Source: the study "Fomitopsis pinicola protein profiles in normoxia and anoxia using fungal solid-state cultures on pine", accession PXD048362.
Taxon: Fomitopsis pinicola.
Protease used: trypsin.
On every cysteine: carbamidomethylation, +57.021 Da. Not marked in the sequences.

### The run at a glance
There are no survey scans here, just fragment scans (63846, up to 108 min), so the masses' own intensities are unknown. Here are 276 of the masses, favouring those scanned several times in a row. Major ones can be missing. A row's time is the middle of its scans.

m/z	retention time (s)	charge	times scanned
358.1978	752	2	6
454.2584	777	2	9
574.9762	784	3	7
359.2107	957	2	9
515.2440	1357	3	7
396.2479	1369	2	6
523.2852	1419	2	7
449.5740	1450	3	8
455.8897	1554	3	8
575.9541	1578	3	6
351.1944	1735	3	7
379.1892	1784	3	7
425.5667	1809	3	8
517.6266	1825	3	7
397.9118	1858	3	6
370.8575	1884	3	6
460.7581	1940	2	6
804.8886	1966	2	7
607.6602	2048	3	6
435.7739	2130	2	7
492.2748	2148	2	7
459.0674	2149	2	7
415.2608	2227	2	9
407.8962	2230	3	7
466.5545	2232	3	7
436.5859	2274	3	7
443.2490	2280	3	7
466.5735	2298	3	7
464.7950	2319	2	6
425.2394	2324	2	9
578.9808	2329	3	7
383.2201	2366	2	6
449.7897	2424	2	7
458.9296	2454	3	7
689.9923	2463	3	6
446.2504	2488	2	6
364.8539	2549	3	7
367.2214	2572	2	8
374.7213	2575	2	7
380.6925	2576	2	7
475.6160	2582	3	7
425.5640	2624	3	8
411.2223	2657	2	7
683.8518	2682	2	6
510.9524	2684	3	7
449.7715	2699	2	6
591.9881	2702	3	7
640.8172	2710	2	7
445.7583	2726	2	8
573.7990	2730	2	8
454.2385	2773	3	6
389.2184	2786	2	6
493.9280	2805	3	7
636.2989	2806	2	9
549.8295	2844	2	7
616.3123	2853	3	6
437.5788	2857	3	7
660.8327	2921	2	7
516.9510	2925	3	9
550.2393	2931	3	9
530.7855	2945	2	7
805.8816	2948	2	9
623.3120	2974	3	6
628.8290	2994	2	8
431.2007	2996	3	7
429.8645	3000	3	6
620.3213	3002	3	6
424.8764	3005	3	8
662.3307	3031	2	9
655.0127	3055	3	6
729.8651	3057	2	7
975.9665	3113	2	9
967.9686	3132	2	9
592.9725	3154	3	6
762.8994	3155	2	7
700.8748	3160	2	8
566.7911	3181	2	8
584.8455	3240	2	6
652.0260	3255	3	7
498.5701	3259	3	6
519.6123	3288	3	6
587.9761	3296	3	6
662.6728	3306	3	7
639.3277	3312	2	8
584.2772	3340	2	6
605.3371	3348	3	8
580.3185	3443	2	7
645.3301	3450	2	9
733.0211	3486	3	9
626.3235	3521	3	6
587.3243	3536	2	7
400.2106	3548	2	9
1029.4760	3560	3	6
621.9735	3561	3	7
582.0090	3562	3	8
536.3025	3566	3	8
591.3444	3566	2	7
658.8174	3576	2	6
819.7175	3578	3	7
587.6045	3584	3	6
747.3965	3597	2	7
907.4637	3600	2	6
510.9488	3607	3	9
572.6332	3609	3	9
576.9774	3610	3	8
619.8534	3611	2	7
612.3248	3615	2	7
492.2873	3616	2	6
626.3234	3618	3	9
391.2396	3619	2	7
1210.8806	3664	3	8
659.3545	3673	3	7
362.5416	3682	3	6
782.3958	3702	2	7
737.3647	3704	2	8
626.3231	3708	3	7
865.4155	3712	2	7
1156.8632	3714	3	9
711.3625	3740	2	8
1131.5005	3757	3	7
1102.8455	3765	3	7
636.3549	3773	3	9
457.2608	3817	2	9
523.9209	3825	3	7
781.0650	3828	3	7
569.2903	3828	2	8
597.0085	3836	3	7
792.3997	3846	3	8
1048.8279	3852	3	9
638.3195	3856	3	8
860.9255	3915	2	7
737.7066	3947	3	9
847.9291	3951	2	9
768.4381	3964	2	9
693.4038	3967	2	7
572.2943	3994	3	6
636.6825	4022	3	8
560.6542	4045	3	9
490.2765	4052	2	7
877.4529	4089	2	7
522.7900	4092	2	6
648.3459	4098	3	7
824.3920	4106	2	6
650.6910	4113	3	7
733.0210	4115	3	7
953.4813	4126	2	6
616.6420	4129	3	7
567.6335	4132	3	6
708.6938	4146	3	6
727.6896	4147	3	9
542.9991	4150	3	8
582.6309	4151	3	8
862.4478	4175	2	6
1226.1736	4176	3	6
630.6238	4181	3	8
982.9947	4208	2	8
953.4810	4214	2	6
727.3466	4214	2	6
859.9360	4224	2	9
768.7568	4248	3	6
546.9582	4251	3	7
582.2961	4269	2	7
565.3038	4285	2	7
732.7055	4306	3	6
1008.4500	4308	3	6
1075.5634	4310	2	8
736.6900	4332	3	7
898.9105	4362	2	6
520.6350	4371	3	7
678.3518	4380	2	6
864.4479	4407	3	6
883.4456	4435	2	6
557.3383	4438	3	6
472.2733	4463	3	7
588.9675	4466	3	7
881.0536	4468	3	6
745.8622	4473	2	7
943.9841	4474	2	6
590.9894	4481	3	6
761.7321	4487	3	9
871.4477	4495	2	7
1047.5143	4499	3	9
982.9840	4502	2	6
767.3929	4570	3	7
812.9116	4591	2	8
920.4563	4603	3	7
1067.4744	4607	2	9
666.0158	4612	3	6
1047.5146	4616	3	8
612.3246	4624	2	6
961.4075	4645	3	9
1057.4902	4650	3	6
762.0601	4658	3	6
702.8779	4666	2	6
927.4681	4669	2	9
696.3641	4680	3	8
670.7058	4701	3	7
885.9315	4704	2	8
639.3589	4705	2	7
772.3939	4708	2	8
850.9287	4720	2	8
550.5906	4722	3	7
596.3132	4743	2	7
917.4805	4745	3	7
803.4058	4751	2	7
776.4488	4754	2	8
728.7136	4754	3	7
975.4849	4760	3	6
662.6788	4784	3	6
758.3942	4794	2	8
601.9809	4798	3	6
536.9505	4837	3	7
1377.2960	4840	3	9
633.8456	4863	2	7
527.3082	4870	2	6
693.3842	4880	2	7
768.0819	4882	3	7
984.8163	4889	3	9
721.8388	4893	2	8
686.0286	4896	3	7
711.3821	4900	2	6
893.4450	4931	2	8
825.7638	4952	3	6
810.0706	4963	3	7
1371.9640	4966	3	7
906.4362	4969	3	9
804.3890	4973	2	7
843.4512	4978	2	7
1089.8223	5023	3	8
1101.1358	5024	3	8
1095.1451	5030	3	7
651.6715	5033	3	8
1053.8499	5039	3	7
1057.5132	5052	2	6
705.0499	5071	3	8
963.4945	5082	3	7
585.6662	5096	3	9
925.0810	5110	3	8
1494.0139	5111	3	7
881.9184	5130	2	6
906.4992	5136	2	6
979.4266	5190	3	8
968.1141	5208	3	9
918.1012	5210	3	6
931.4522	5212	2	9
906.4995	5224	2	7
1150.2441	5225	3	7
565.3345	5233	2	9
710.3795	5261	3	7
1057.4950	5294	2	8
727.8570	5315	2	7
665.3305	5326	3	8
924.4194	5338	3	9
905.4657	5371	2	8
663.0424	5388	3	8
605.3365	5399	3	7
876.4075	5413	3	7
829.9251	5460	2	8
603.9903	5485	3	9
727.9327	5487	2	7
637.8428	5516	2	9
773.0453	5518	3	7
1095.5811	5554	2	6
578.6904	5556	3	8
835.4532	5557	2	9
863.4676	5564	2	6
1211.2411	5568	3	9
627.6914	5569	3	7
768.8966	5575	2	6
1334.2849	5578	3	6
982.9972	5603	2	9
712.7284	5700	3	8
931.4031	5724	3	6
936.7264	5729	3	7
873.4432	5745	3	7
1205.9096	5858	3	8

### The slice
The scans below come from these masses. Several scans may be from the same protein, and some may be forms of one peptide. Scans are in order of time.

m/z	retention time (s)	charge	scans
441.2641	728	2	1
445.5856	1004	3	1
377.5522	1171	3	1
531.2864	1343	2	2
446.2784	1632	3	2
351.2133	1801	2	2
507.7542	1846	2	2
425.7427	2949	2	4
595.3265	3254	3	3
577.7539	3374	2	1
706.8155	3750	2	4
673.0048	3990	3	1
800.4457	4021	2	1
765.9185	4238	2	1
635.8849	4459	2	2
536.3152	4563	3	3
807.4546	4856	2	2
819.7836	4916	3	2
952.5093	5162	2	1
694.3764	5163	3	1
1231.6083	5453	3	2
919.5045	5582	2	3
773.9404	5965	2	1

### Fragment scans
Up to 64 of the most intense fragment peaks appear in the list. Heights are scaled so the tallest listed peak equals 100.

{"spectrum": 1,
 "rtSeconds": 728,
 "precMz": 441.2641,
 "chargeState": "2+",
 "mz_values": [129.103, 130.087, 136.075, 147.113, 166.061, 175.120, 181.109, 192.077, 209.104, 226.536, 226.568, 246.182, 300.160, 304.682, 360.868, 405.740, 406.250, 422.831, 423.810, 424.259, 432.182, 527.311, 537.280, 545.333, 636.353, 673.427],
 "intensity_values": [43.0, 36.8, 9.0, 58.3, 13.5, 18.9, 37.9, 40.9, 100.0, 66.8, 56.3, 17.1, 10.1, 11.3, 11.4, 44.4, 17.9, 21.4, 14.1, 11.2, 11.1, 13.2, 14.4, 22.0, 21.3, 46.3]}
Suggested sequence: AHKEAVVK
Chance of being right: 99%
Source protein: Uncharacterized protein (FOMPIDRAFT_1047406, S8EDH0, Fomitopsis schrenkii)
Fragment annotation: 209.104 (b2), 147.113 (y1), 673.427 (y6), 405.740 (y7 2+), 129.103 (y1-H2O), 181.109 (a2), 130.087 (y1-NH3), 545.333 (y5), 636.353 (b6), 246.182 (y2), 537.280 (b5), 527.311 (y5-H2O)

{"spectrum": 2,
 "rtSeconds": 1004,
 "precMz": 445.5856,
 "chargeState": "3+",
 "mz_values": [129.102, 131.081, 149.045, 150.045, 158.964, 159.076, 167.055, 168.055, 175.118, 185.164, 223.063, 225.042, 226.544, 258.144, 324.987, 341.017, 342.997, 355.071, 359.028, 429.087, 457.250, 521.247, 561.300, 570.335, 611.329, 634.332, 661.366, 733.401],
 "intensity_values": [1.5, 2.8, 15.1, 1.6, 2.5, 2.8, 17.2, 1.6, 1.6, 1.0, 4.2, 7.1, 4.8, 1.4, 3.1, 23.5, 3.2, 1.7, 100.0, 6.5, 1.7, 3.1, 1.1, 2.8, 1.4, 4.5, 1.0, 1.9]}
Suggested sequence: IYREVIEKER
Chance of being right: 80%
Source protein: CTP synthase (FOMPIDRAFT_1149950, S8FG62, Fomitopsis schrenkii), if the peptide is right
Fragment annotation: 175.118 (y1), 611.329 (y9 2+), 561.300 (y4), 661.366 (b5)
Looks chimeric with: SAVLQM[Oxidation]AR/2 at m/z 446.24, with 159.076 (b2), 258.144 (b3), 521.247 (y4), 634.332 (y5), 733.401 (y6)

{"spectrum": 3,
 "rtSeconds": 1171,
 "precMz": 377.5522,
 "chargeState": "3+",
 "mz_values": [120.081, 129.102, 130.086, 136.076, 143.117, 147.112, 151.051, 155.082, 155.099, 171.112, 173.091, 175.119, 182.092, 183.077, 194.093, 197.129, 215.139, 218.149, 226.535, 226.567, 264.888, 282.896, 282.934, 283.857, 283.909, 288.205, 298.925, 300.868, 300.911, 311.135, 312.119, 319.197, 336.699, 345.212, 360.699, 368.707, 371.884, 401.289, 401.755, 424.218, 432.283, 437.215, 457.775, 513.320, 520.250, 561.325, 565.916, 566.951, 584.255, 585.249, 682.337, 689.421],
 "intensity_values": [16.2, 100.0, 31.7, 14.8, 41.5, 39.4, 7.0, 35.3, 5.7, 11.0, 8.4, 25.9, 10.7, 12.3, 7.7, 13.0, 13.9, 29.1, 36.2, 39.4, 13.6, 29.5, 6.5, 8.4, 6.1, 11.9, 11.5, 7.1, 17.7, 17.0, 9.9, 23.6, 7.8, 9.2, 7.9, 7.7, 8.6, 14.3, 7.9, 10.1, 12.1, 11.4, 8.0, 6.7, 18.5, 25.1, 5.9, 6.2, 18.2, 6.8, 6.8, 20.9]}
Suggested sequence: QAEIKELTAK
Chance of being right: 99%
Source protein: Uncharacterized protein (FOMPIDRAFT_1047406, S8EDH0, Fomitopsis schrenkii)
Fragment annotation: 129.102 (y1-H2O), 147.112 (y1), 130.086 (y1-NH3), 218.149 (y2), 561.325 (y5), 319.197 (y3), 689.421 (y6), 311.135 (b3-H2O), 183.077 (b2-NH3), 432.283 (y4), 182.092 (b2-H2O), 424.218 (b4-H2O), 312.119 (b3-NH3), 345.212 (y6 2+), 401.755 (y7 2+), 336.699 (y6-NH3 2+), 682.337 (b6-NH3)

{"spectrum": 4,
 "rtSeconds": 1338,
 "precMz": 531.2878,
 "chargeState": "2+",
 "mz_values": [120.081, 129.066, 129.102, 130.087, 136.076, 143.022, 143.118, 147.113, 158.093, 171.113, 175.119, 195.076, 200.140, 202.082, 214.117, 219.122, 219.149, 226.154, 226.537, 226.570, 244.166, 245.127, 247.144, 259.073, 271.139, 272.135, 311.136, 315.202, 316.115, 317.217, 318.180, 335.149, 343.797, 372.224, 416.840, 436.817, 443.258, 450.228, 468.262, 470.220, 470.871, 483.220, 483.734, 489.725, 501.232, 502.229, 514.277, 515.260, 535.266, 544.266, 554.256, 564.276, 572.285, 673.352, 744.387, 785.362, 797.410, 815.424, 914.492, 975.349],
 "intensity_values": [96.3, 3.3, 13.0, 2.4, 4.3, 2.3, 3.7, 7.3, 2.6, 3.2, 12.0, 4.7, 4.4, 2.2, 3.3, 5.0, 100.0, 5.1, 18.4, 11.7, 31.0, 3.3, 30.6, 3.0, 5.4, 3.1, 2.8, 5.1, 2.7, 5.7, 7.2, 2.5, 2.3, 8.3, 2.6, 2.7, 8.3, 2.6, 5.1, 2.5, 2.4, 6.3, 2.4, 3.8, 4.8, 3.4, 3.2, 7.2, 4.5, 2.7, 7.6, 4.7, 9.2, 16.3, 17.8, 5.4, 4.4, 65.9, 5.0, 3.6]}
Suggested sequence: FVAATEAGAPK
Chance of being right: 90%
Source protein: Uncharacterized protein (FOMPIDRAFT_1047406, S8EDH0, Fomitopsis schrenkii)
Fragment annotation: 219.149 (a2), 120.081 (immonium F), 815.424 (y9), 244.166 (y2), 247.144 (b2), 744.387 (y8), 673.352 (y7), 129.102 (y1-H2O), 443.258 (y5), 372.224 (y4), 147.113 (y1), 318.180 (b3), 226.154 (y2-H2O), 315.202 (y3), 914.492 (y10), 797.410 (y9-H2O), 143.118 (internal VA-CO), 129.066 (internal AG), 171.113 (internal VA), 130.087 (y1-NH3)

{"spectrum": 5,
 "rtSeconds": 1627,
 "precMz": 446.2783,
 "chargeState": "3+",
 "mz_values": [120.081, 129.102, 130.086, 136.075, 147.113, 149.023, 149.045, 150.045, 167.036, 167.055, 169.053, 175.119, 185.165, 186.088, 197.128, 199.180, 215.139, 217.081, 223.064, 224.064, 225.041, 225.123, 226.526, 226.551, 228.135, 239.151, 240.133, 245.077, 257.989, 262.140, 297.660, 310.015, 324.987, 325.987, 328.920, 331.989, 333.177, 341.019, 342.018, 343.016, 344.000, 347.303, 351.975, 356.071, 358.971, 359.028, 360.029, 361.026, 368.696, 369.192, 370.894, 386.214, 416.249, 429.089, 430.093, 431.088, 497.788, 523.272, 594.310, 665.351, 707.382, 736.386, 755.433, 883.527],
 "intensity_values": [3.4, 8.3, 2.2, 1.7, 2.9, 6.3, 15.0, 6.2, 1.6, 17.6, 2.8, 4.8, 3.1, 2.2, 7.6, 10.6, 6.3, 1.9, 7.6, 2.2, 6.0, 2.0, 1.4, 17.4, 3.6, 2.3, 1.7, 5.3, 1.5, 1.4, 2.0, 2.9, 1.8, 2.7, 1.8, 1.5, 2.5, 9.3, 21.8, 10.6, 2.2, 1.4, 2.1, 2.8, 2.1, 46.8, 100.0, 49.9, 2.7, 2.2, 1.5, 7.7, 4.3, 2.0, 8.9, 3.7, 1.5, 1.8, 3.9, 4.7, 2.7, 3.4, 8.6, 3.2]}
Suggested sequence: LIVQKPLEPATK
Chance of being right: 90%
Source protein: CTP synthase (FOMPIDRAFT_1149950, S8FG62, Fomitopsis schrenkii)
Fragment annotation: 199.180 (a2), 755.433 (y7), 129.102 (y1-H2O), 416.249 (y4), 883.527 (y8), 147.113 (y1), 130.086 (y1-NH3), 497.788 (y9-NH3 2+)
Looks chimeric with: ELDELAAAHPNR/3 at m/z 445.89, with 175.119 (y1), 386.214 (y3), 523.272 (y4), 594.310 (y5), 665.351 (y6), 736.386 (y7)

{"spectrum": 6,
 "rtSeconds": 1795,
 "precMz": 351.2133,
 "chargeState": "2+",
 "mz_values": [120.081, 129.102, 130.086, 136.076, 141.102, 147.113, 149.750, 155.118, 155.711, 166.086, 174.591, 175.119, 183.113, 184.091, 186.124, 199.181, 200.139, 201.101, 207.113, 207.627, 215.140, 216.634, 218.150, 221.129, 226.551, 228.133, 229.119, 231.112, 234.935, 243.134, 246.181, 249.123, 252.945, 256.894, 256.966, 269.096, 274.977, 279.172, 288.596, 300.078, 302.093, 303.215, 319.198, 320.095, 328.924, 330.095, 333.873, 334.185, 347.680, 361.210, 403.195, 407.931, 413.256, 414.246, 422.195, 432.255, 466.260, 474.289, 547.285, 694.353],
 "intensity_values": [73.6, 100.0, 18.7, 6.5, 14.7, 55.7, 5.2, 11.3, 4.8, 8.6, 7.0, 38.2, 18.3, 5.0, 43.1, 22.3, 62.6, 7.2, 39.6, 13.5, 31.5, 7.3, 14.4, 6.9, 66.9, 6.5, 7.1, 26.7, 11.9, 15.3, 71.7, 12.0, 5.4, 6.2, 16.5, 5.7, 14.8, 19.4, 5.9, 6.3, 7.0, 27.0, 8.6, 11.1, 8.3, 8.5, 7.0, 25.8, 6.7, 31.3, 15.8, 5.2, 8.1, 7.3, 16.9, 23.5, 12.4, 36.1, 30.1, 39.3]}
Suggested sequence: no reliable match

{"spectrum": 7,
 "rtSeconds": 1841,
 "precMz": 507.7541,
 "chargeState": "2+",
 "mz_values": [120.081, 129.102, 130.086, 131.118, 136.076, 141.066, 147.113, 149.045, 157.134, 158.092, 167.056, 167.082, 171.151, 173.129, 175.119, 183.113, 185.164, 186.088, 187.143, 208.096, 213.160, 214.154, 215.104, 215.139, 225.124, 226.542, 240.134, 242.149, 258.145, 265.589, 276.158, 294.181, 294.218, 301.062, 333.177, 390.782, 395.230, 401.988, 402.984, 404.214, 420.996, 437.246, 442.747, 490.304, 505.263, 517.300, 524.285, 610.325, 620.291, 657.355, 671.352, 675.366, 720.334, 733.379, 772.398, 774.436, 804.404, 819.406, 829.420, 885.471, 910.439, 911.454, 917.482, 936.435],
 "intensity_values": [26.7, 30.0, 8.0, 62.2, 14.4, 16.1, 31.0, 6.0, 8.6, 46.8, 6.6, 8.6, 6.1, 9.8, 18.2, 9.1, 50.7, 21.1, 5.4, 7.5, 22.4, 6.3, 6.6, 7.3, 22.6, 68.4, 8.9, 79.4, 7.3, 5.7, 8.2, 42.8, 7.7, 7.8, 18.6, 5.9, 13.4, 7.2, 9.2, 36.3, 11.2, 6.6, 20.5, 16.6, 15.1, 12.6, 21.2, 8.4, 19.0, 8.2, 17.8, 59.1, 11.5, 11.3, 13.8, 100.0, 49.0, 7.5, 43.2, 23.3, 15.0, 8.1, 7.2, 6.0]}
Suggested sequence: NAGTFSYVR
Chance of being right: 99%
Source protein: Carboxypeptidase (DAEQUDRAFT_768870, A0A165M9J4, Daedalea quercina)
Fragment annotation: 158.092 (a2), 829.420 (y7), 120.081 (immonium F), 524.285 (y4), 186.088 (b2), 175.119 (y1), 671.352 (y5), 136.076 (immonium Y), 772.398 (y6), 437.246 (y3)
Looks chimeric with: LQVGTIAGEK/2 at m/z 508.29, with 147.113 (y1), 242.149 (b2), 276.158 (y2), 333.177 (y3), 404.214 (y4), 517.300 (y5), 675.366 (y7), 774.436 (y8)

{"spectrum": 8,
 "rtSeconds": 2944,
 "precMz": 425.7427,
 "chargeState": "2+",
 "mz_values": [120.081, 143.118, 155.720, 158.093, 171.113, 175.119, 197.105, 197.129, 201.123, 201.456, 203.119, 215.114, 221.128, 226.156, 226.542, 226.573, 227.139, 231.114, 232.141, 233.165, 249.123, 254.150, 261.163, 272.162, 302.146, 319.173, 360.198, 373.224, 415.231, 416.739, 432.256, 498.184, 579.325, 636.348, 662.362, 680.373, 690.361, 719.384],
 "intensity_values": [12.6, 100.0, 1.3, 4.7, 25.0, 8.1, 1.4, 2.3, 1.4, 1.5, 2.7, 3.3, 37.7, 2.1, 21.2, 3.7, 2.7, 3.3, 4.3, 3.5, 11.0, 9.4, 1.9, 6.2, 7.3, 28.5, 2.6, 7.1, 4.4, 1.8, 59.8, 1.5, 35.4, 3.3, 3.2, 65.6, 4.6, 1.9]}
Suggested sequence: GITFLSGR
Chance of being right: 99%
Source protein: Uncharacterized protein (FOMPIDRAFT_1047406, S8EDH0, Fomitopsis schrenkii)
Fragment annotation: 143.118 (a2), 680.373 (y6), 432.256 (y4), 221.128 (internal TF-CO), 579.325 (y5), 319.173 (y3), 171.113 (b2), 120.081 (immonium F), 249.123 (internal TF), 254.150 (b3-H2O), 175.119 (y1), 302.146 (y3-NH3), 272.162 (b3), 158.093 (y1-NH3), 415.231 (y4-NH3), 232.141 (y2), 231.114 (internal TF-H2O), 215.114 (y2-NH3), 662.362 (y6-H2O), 416.739 (parent-H2O 2+), 201.123 (internal LS)

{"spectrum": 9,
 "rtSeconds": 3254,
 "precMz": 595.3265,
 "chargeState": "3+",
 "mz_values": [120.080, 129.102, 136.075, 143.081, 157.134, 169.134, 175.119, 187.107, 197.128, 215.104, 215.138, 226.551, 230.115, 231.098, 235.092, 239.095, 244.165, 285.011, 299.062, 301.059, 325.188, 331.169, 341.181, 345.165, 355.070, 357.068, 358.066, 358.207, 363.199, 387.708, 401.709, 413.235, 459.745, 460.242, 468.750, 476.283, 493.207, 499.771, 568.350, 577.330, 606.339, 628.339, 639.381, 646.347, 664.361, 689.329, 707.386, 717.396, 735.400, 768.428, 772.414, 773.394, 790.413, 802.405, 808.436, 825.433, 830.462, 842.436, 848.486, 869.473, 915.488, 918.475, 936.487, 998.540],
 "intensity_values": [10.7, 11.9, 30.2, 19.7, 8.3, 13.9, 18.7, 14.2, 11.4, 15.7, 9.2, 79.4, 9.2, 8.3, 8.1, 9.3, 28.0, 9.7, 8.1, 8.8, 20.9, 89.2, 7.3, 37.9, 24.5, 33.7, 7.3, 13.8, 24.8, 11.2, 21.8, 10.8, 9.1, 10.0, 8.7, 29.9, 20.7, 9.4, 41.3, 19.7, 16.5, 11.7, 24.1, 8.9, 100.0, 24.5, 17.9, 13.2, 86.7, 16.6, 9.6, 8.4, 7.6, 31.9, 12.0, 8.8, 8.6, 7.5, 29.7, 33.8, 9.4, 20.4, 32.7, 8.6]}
Suggested sequence: AAVNHLTTQLASTLTSR
Chance of being right: 99%
Source protein: NAD-binding protein (FOMPIDRAFT_76463, S8FUQ4, Fomitopsis schrenkii)
Fragment annotation: 664.361 (y6), 735.400 (y7), 936.487 (b9), 476.283 (y4), 848.486 (y8), 363.199 (y3), 918.475 (b9-H2O), 143.081 (b2), 577.330 (y5), 175.119 (y1), 707.386 (b7), 606.339 (b6), 717.396 (y7-H2O), 808.436 (b8), 460.242 (b9-H2O 2+ M+1), 459.745 (b9-H2O 2+), 646.347 (y6-H2O), 468.750 (b9 2+), 790.413 (b8-H2O)

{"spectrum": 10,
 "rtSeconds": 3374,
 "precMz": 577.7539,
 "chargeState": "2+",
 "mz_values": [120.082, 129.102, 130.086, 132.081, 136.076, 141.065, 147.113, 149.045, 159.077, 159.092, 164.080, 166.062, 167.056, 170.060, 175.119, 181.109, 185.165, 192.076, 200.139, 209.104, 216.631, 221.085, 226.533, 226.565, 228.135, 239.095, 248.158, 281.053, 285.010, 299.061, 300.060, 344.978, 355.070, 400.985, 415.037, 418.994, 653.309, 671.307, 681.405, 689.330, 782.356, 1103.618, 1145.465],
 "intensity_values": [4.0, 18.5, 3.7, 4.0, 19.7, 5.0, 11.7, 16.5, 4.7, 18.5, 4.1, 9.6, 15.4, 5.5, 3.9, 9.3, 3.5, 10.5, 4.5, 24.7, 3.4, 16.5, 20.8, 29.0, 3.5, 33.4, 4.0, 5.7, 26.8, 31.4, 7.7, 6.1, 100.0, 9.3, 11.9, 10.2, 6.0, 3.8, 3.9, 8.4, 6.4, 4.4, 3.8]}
Suggested sequence: ADWEEEFTK
Chance of being right: 90%
Source protein: COX15-CtaA-domain-containing protein (FOMPIDRAFT_1025588, S8DRI2, Fomitopsis schrenkii)
Fragment annotation: 129.102 (y1-H2O), 159.092 (immonium W), 147.113 (y1), 782.356 (y6), 653.309 (y5), 159.077 (a2), 248.158 (y2), 120.082 (immonium F), 130.086 (y1-NH3)

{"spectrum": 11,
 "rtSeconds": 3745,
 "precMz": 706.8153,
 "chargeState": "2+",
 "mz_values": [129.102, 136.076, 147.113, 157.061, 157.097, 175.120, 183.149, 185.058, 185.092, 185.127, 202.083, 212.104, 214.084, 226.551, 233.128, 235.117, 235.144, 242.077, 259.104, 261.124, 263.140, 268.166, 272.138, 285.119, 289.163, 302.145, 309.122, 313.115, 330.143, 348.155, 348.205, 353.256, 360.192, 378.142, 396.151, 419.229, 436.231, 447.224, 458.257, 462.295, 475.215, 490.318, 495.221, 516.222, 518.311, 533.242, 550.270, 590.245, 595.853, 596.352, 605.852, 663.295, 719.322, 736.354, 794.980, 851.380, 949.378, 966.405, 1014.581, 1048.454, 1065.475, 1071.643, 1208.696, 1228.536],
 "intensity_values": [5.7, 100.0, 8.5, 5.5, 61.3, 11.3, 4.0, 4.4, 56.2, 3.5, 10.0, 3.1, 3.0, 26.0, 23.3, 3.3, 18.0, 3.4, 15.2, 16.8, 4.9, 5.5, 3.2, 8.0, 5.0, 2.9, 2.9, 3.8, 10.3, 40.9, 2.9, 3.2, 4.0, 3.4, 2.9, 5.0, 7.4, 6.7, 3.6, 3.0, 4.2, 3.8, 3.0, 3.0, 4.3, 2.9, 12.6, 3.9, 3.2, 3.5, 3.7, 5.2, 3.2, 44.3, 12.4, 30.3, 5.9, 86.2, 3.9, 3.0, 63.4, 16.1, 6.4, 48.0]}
Suggested sequence: SPYVDDWNFNR
Chance of being right: 99%
Source protein: Uncharacterized protein (FOMPIDRAFT_1047406, S8EDH0, Fomitopsis schrenkii)
Fragment annotation: 136.076 (immonium Y), 966.405 (y7), 1065.475 (y8), 157.097 (a2), 185.092 (b2), 1228.536 (y9), 736.354 (y5), 348.155 (b3), 851.380 (y6), 233.128 (internal PY-CO), 235.144 (internal YV-CO), 261.124 (internal PY), 550.270 (y4), 175.120 (y1), 330.143 (b3-H2O), 436.231 (y3), 447.224 (b4), 949.378 (y7-NH3), 663.295 (y10 2+), 419.229 (a4), 289.163 (y2), 263.140 (internal YV), 475.215 (internal PYVD), 360.192 (internal PYV), 590.245 (internal PYVDD), 272.138 (y2-NH3), 719.322 (y5-NH3), 1048.454 (y8-NH3), 533.242 (y8 2+)
Looks chimeric with: SNGATVPIGIHPSNVVITTIK/3 at m/z 706.74, with 147.113 (y1), 202.083 (b2), 259.104 (b3), 462.295 (y4), 1071.643 (y10), 1208.696 (y11)

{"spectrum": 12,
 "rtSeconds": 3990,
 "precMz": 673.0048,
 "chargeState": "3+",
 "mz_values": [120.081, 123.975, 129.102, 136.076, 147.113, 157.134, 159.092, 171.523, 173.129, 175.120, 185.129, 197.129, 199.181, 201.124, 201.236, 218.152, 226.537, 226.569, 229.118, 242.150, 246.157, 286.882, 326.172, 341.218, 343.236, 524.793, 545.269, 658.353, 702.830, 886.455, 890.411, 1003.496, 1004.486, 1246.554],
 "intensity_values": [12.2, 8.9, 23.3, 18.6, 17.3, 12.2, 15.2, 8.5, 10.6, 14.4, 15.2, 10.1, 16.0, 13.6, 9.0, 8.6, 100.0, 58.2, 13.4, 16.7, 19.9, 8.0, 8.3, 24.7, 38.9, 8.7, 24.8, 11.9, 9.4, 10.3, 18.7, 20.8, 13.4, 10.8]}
Suggested sequence: ASDARPYEIQDLLPSDAR
Chance of being right: 90%
Source protein: FAD-binding domain-containing protein (FOMPIDRAFT_1159493, S8ED85, Fomitopsis schrenkii)
Fragment annotation: 545.269 (y5), 1003.496 (b9), 246.157 (y2), 890.411 (b8), 136.076 (immonium Y), 175.120 (y1), 658.353 (y6), 1246.554 (b11), 886.455 (y8)

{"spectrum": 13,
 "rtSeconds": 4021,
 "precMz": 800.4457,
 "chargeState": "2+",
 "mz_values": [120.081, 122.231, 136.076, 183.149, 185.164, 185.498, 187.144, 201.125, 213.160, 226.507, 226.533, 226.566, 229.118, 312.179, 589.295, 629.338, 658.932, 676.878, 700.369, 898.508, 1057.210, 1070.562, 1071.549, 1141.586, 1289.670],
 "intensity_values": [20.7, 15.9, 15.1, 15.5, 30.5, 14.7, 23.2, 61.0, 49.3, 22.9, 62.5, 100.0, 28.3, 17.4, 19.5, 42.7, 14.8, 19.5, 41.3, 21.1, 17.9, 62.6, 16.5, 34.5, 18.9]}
Suggested sequence: VLVFAGDVVAPAQSAR
Chance of being right: 90%
Source protein: FAD-binding domain-containing protein (FOMPIDRAFT_1159493, S8ED85, Fomitopsis schrenkii)
Fragment annotation: 1070.562 (y11), 213.160 (b2), 629.338 (y6), 700.369 (y7), 1141.586 (y12), 185.164 (a2), 898.508 (y9), 120.081 (immonium F)

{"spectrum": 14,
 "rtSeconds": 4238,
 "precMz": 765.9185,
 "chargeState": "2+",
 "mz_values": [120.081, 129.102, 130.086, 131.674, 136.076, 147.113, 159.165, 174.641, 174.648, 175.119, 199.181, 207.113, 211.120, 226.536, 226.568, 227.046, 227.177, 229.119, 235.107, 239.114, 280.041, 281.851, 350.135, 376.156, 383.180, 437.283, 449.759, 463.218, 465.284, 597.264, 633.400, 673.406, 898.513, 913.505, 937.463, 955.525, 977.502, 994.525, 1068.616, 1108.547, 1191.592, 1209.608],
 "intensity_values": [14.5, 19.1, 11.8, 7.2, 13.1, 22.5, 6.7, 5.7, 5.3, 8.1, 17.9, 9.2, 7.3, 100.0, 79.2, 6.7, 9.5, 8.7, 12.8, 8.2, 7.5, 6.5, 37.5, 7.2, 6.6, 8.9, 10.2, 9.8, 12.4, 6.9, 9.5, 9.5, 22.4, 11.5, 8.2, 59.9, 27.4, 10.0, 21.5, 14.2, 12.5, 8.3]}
Suggested sequence: AYDLLGPQGLQVTR
Chance of being right: 99%
Source protein: J domain-containing protein (FOMPIDRAFT_160083, S8E203, Fomitopsis schrenkii)
Fragment annotation: 955.525 (y9), 350.135 (b3), 898.513 (y8), 1068.616 (y10), 136.076 (immonium Y), 235.107 (b2), 449.759 (y8 2+), 463.218 (b4), 673.406 (y6), 207.113 (a2), 175.119 (y1)

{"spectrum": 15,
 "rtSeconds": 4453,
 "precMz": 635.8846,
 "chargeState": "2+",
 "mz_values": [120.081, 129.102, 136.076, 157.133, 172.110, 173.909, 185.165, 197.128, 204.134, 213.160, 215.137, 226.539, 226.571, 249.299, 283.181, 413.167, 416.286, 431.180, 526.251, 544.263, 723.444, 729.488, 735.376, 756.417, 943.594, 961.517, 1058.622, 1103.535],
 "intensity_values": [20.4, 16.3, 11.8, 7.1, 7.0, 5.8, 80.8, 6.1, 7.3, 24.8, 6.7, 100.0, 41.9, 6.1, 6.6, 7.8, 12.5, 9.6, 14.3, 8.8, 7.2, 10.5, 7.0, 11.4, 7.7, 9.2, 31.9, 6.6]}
Suggested sequence: VIDDVTIVLVGK
Chance of being right: 99%
Source protein: CTP synthase (FOMPIDRAFT_1149950, S8FG62, Fomitopsis schrenkii)
Fragment annotation: 185.165 (a2), 1058.622 (y10), 213.160 (b2), 129.102 (y1-H2O), 416.286 (y4), 756.417 (b7), 729.488 (y7), 431.180 (internal DDVT), 943.594 (y9), 204.134 (y2)

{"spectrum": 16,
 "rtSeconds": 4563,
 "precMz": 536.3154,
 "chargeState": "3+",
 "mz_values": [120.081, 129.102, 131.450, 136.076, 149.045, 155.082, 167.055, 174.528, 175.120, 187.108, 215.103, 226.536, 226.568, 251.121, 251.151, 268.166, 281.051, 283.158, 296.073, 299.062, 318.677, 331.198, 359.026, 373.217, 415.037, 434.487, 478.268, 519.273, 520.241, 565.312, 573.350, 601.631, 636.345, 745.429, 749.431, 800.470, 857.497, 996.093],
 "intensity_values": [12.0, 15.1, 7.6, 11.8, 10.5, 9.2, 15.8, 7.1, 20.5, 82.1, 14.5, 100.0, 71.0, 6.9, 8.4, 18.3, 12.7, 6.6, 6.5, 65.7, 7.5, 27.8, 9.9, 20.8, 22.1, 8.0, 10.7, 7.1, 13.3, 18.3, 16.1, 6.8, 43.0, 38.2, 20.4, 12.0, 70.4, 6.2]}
Suggested sequence: HITVNAILPGIFPSK
Chance of being right: 99%
Source protein: NAD-binding protein (FOMPIDRAFT_76463, S8FUQ4, Fomitopsis schrenkii)
Fragment annotation: 636.345 (b6), 745.429 (y7), 331.198 (y3), 373.217 (y7 2+), 749.431 (b7), 268.166 (internal LPG), 565.312 (b5), 129.102 (y1-H2O), 120.081 (immonium F), 478.268 (y4), 251.151 (b2), 318.677 (b6 2+), 283.158 (b5 2+)

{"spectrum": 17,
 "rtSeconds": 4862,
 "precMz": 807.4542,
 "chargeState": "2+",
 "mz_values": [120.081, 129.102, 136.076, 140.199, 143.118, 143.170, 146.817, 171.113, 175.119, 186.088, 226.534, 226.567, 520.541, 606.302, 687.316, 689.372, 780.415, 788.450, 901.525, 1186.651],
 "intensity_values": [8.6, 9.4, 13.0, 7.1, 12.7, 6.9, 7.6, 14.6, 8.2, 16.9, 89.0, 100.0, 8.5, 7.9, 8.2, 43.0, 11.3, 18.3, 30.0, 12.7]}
Suggested sequence: AVVSADGILVPGGFGVR
Chance of being right: 90%
Source protein: CTP synthase (FOMPIDRAFT_1149950, S8FG62, Fomitopsis schrenkii)
Fragment annotation: 689.372 (y7), 901.525 (y9), 788.450 (y8), 171.113 (b2), 143.118 (a2), 1186.651 (y12), 120.081 (immonium F), 175.119 (y1)

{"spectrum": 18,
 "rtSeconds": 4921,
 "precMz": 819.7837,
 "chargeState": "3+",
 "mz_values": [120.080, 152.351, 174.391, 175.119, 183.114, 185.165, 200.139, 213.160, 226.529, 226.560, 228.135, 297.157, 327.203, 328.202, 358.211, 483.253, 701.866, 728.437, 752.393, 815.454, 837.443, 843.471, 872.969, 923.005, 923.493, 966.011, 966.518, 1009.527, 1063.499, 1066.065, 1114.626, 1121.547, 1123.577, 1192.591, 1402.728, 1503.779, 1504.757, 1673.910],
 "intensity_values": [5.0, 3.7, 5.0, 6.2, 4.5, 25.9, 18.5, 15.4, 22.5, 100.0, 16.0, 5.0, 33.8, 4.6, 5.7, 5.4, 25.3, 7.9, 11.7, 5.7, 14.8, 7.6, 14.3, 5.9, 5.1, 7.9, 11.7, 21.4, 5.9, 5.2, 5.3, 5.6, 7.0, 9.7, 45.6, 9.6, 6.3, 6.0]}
Suggested sequence: VINISSVAGLTPIAYDDRLTGGPK
Chance of being right: 99%
Source protein: NAD-binding protein (FOMPIDRAFT_76463, S8FUQ4, Fomitopsis schrenkii)
Fragment annotation: 1402.728 (y13), 327.203 (b3), 185.165 (a2), 701.866 (y13 2+), 1009.527 (y20 2+), 200.139 (internal IN-CO), 228.135 (internal IN), 213.160 (b2), 837.443 (y16 2+), 872.969 (y17 2+), 966.518 (y19 2+ M+1), 752.393 (y14 2+), 1192.591 (y11), 1503.779 (y14), 966.011 (y19 2+), 728.437 (y7), 843.471 (y8), 1673.910 (y16), 358.211 (y4), 1121.547 (y10), 1066.065 (y21 2+)

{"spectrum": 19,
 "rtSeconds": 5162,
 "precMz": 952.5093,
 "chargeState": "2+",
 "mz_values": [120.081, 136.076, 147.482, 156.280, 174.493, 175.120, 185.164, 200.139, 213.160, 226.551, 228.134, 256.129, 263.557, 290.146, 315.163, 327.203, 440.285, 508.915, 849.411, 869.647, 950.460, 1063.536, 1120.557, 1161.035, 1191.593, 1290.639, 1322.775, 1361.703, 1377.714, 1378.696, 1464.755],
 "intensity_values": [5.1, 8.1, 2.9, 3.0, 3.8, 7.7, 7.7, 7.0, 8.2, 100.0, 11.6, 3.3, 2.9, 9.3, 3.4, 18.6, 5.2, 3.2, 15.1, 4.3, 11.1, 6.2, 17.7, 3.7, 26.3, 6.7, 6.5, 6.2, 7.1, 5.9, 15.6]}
Compared with scan 18, this peptide measures about 553.33 Da lighter. Shared peaks include that scan's b2 and b3. Shifted by that mass: scan 18's y8 to 290.146 (y2 here), y13 to 849.411 (y7 here), y14 to 950.460 (y8 here).
Suggested sequence: VINISSVAGLTPIAYDDR
Chance of being right: 99%
Source protein: NAD-binding protein (FOMPIDRAFT_76463, S8FUQ4, Fomitopsis schrenkii)
Fragment annotation: 1191.593 (y11), 327.203 (b3), 1120.557 (y10), 1464.755 (y14), 849.411 (y7), 228.134 (internal IN), 950.460 (y8), 290.146 (y2), 213.160 (b2), 136.076 (immonium Y), 185.164 (a2), 175.120 (y1), 1377.714 (y13), 200.139 (internal IN-CO), 1063.536 (y9), 440.285 (b4)

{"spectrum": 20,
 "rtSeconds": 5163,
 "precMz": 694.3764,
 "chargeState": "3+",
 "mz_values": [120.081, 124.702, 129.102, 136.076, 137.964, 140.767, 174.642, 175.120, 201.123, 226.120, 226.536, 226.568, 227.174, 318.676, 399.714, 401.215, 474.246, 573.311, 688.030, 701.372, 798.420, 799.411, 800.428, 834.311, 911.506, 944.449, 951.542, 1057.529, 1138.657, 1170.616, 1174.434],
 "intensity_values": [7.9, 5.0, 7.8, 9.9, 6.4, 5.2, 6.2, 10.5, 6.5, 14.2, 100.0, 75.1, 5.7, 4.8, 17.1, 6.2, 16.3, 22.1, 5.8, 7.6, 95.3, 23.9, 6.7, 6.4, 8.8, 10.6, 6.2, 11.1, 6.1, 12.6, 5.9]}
Suggested sequence: DKNAPFGVDLLIPQVGGNAR
Chance of being right: 90%
Source protein: Uncharacterized protein (FOMPIDRAFT_1047406, S8EDH0, Fomitopsis schrenkii)
Fragment annotation: 798.420 (y8), 573.311 (y6), 399.714 (y8 2+), 474.246 (y5), 226.120 (b2-H2O), 1170.616 (b11), 1057.529 (b10), 944.449 (b9), 175.120 (y1), 911.506 (y9), 120.081 (immonium F), 701.372 (y7), 227.174 (internal LL)

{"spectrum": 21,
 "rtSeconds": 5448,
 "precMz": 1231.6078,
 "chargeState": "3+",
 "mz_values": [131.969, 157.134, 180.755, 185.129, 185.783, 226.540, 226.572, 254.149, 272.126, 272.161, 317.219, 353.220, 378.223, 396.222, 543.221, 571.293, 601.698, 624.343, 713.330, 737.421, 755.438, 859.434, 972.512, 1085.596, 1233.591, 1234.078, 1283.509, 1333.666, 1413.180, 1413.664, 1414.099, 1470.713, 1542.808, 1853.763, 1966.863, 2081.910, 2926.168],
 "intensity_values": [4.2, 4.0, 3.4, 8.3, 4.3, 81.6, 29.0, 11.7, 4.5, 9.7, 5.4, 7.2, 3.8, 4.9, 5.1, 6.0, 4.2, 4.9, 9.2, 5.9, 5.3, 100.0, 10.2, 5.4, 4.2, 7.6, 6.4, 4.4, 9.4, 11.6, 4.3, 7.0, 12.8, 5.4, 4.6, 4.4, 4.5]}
Suggested sequence: ALSVGVDLICAQGGEGGGHTGDVPCSLLIPACVDAVK
Chance of being right: 90%
Source protein: Uncharacterized protein (FOMPIDRAFT_1047406, S8EDH0, Fomitopsis schrenkii)
Fragment annotation: 859.434 (y8), 1542.808 (y14), 254.149 (b3-H2O), 972.512 (y9), 272.161 (b3), 1413.180 (y28 2+), 185.129 (b2), 353.220 (b4-H2O), 1470.713 (b15), 571.293 (internal PCSLL), 737.421 (b8-H2O), 1085.596 (y10), 317.219 (y3), 755.438 (b8), 543.221 (internal PACVD), 624.343 (b7-H2O), 272.126 (internal GVD), 1233.591 (y25 2+), 157.134 (a2)

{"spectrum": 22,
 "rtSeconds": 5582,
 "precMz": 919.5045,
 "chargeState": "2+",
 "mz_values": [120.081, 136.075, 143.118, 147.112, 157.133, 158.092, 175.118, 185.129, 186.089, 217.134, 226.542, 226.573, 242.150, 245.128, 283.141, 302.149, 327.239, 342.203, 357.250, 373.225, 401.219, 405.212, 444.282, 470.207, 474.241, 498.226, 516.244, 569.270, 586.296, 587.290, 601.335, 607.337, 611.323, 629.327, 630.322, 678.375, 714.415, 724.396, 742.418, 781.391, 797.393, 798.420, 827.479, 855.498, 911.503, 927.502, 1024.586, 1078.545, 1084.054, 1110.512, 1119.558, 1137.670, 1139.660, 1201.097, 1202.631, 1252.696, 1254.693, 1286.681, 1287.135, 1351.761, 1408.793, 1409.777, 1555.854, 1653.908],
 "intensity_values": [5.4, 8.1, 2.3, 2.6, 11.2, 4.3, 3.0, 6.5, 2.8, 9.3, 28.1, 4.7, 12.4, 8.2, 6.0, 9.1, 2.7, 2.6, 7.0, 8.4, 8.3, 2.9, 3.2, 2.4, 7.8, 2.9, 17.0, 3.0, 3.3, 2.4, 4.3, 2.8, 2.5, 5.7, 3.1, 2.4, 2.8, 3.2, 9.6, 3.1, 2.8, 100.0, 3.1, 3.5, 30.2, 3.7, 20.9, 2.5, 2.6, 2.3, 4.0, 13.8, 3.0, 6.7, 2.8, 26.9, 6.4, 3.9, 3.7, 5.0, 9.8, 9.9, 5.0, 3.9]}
Relative to scan 20, the neutral mass is about 243.11 Da lighter. The peaks in common include that scan's y1, y5, y8 and y9.
Suggested sequence: NAPFGVDLLIPQVGGNAR
Chance of being right: 90%
Source protein: Uncharacterized protein (FOMPIDRAFT_1047406, S8EDH0, Fomitopsis schrenkii)
Fragment annotation: 798.420 (y8), 911.503 (y9), 1252.696 (y12), 1024.586 (y10), 516.244 (internal PFGVD), 1137.670 (y11), 1408.793 (y14), 217.134 (internal PF-CO), 302.149 (internal PFG), 401.219 (internal PFGV), 245.128 (internal PF), 474.241 (y5), 283.141 (b3), 629.327 (internal PFGVDL), 120.081 (immonium F), 1351.761 (y13), 1555.854 (y15), 158.092 (a2), 586.296 (b6), 781.391 (y8-NH3), 569.270 (b6-NH3), 175.118 (y1), 186.089 (b2), 342.203 (internal DLL), 470.207 (b5-NH3)

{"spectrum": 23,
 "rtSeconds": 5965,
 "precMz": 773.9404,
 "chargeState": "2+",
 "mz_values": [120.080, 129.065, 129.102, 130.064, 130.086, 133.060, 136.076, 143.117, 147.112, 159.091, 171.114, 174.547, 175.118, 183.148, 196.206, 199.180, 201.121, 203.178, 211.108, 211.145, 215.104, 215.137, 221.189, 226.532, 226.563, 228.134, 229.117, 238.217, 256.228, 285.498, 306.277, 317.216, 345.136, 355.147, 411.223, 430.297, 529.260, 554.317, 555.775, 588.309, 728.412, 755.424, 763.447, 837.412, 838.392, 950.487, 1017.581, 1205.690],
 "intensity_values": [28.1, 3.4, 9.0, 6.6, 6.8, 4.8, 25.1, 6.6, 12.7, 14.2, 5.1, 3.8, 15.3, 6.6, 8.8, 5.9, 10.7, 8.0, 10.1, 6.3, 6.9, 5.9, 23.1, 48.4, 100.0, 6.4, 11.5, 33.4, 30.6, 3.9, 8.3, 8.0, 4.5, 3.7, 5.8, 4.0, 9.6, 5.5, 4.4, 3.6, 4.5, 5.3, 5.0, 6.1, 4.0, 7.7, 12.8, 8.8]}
Suggested sequence: [Acetyl]-SVISTPITELFGIK
Chance of being right: 90%
Source protein: Uncharacterized protein (FOMPIDRAFT_1047406, S8EDH0, Fomitopsis schrenkii)
Fragment annotation: 120.080 (immonium F), 147.112 (y1), 229.117 (b2), 201.121 (a2), 211.108 (b2-H2O), 129.102 (y1-H2O), 317.216 (y3), 130.086 (y1-NH3), 411.223 (b4-H2O)

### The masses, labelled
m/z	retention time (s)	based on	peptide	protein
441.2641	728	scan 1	AHKEAVVK	Uncharacterized protein (S8EDH0)
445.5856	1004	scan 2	IYREVIEKER (uncertain)	CTP synthase (S8FG62), if the peptide is right
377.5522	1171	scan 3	QAEIKELTAK	Uncharacterized protein (S8EDH0)
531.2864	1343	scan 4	FVAATEAGAPK	Uncharacterized protein (S8EDH0)
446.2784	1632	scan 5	LIVQKPLEPATK	CTP synthase (S8FG62)
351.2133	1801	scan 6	unlabelled	-
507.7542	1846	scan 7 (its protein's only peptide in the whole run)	NAGTFSYVR	Carboxypeptidase (A0A165M9J4) (rests on one peptide)
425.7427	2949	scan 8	GITFLSGR	Uncharacterized protein (S8EDH0)
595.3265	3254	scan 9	AAVNHLTTQLASTLTSR	NAD-binding protein (S8FUQ4)
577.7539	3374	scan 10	ADWEEEFTK	COX15-CtaA-domain-containing protein (S8DRI2)
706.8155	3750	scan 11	SPYVDDWNFNR	Uncharacterized protein (S8EDH0)
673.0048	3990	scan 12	ASDARPYEIQDLLPSDAR	FAD-binding domain-containing protein (S8ED85)
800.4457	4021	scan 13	VLVFAGDVVAPAQSAR	FAD-binding domain-containing protein (S8ED85)
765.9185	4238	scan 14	AYDLLGPQGLQVTR	J domain-containing protein (S8E203)
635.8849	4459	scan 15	VIDDVTIVLVGK	CTP synthase (S8FG62)
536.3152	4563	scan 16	HITVNAILPGIFPSK	NAD-binding protein (S8FUQ4)
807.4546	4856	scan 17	AVVSADGILVPGGFGVR	CTP synthase (S8FG62)
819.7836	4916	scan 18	VINISSVAGLTPIAYDDRLTGGPK	NAD-binding protein (S8FUQ4)
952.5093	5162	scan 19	VINISSVAGLTPIAYDDR	NAD-binding protein (S8FUQ4)
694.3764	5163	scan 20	DKNAPFGVDLLIPQVGGNAR	Uncharacterized protein (S8EDH0)
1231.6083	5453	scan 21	ALSVGVDLICAQGGEGGGHTGDVPCSLLIPACVDAVK	Uncharacterized protein (S8EDH0)
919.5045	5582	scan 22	NAPFGVDLLIPQVGGNAR	Uncharacterized protein (S8EDH0)
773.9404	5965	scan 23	[Acetyl]-SVISTPITELFGIK	Uncharacterized protein (S8EDH0)

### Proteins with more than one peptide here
- Scans 1, 3, 4, 8, 11, 20, 21, 22 and 23: 9 peptides of Uncharacterized protein (FOMPIDRAFT_1047406, S8EDH0, Fomitopsis schrenkii). These scans cover residues 2-15, 67-86, 147-183, 225-243, 265-285 and 304-311 of its 350 residues.
- Scans 5, 15 and 17: 3 peptides of CTP synthase (FOMPIDRAFT_1149950, S8FG62, Fomitopsis schrenkii). These scans cover residues 217-228, 303-314 and 368-384 of its 608 residues. Scan 2 may belong here too.
- Scans 9, 16, 18 and 19: 4 peptides of NAD-binding protein (FOMPIDRAFT_76463, S8FUQ4, Fomitopsis schrenkii). These scans cover residues 152-175 and 186-217 of its 282 residues.
- Scans 12 and 13: 2 peptides of FAD-binding domain-containing protein (FOMPIDRAFT_1159493, S8ED85, Fomitopsis schrenkii). These scans cover residues 454-471 and 474-489 of its 605 residues.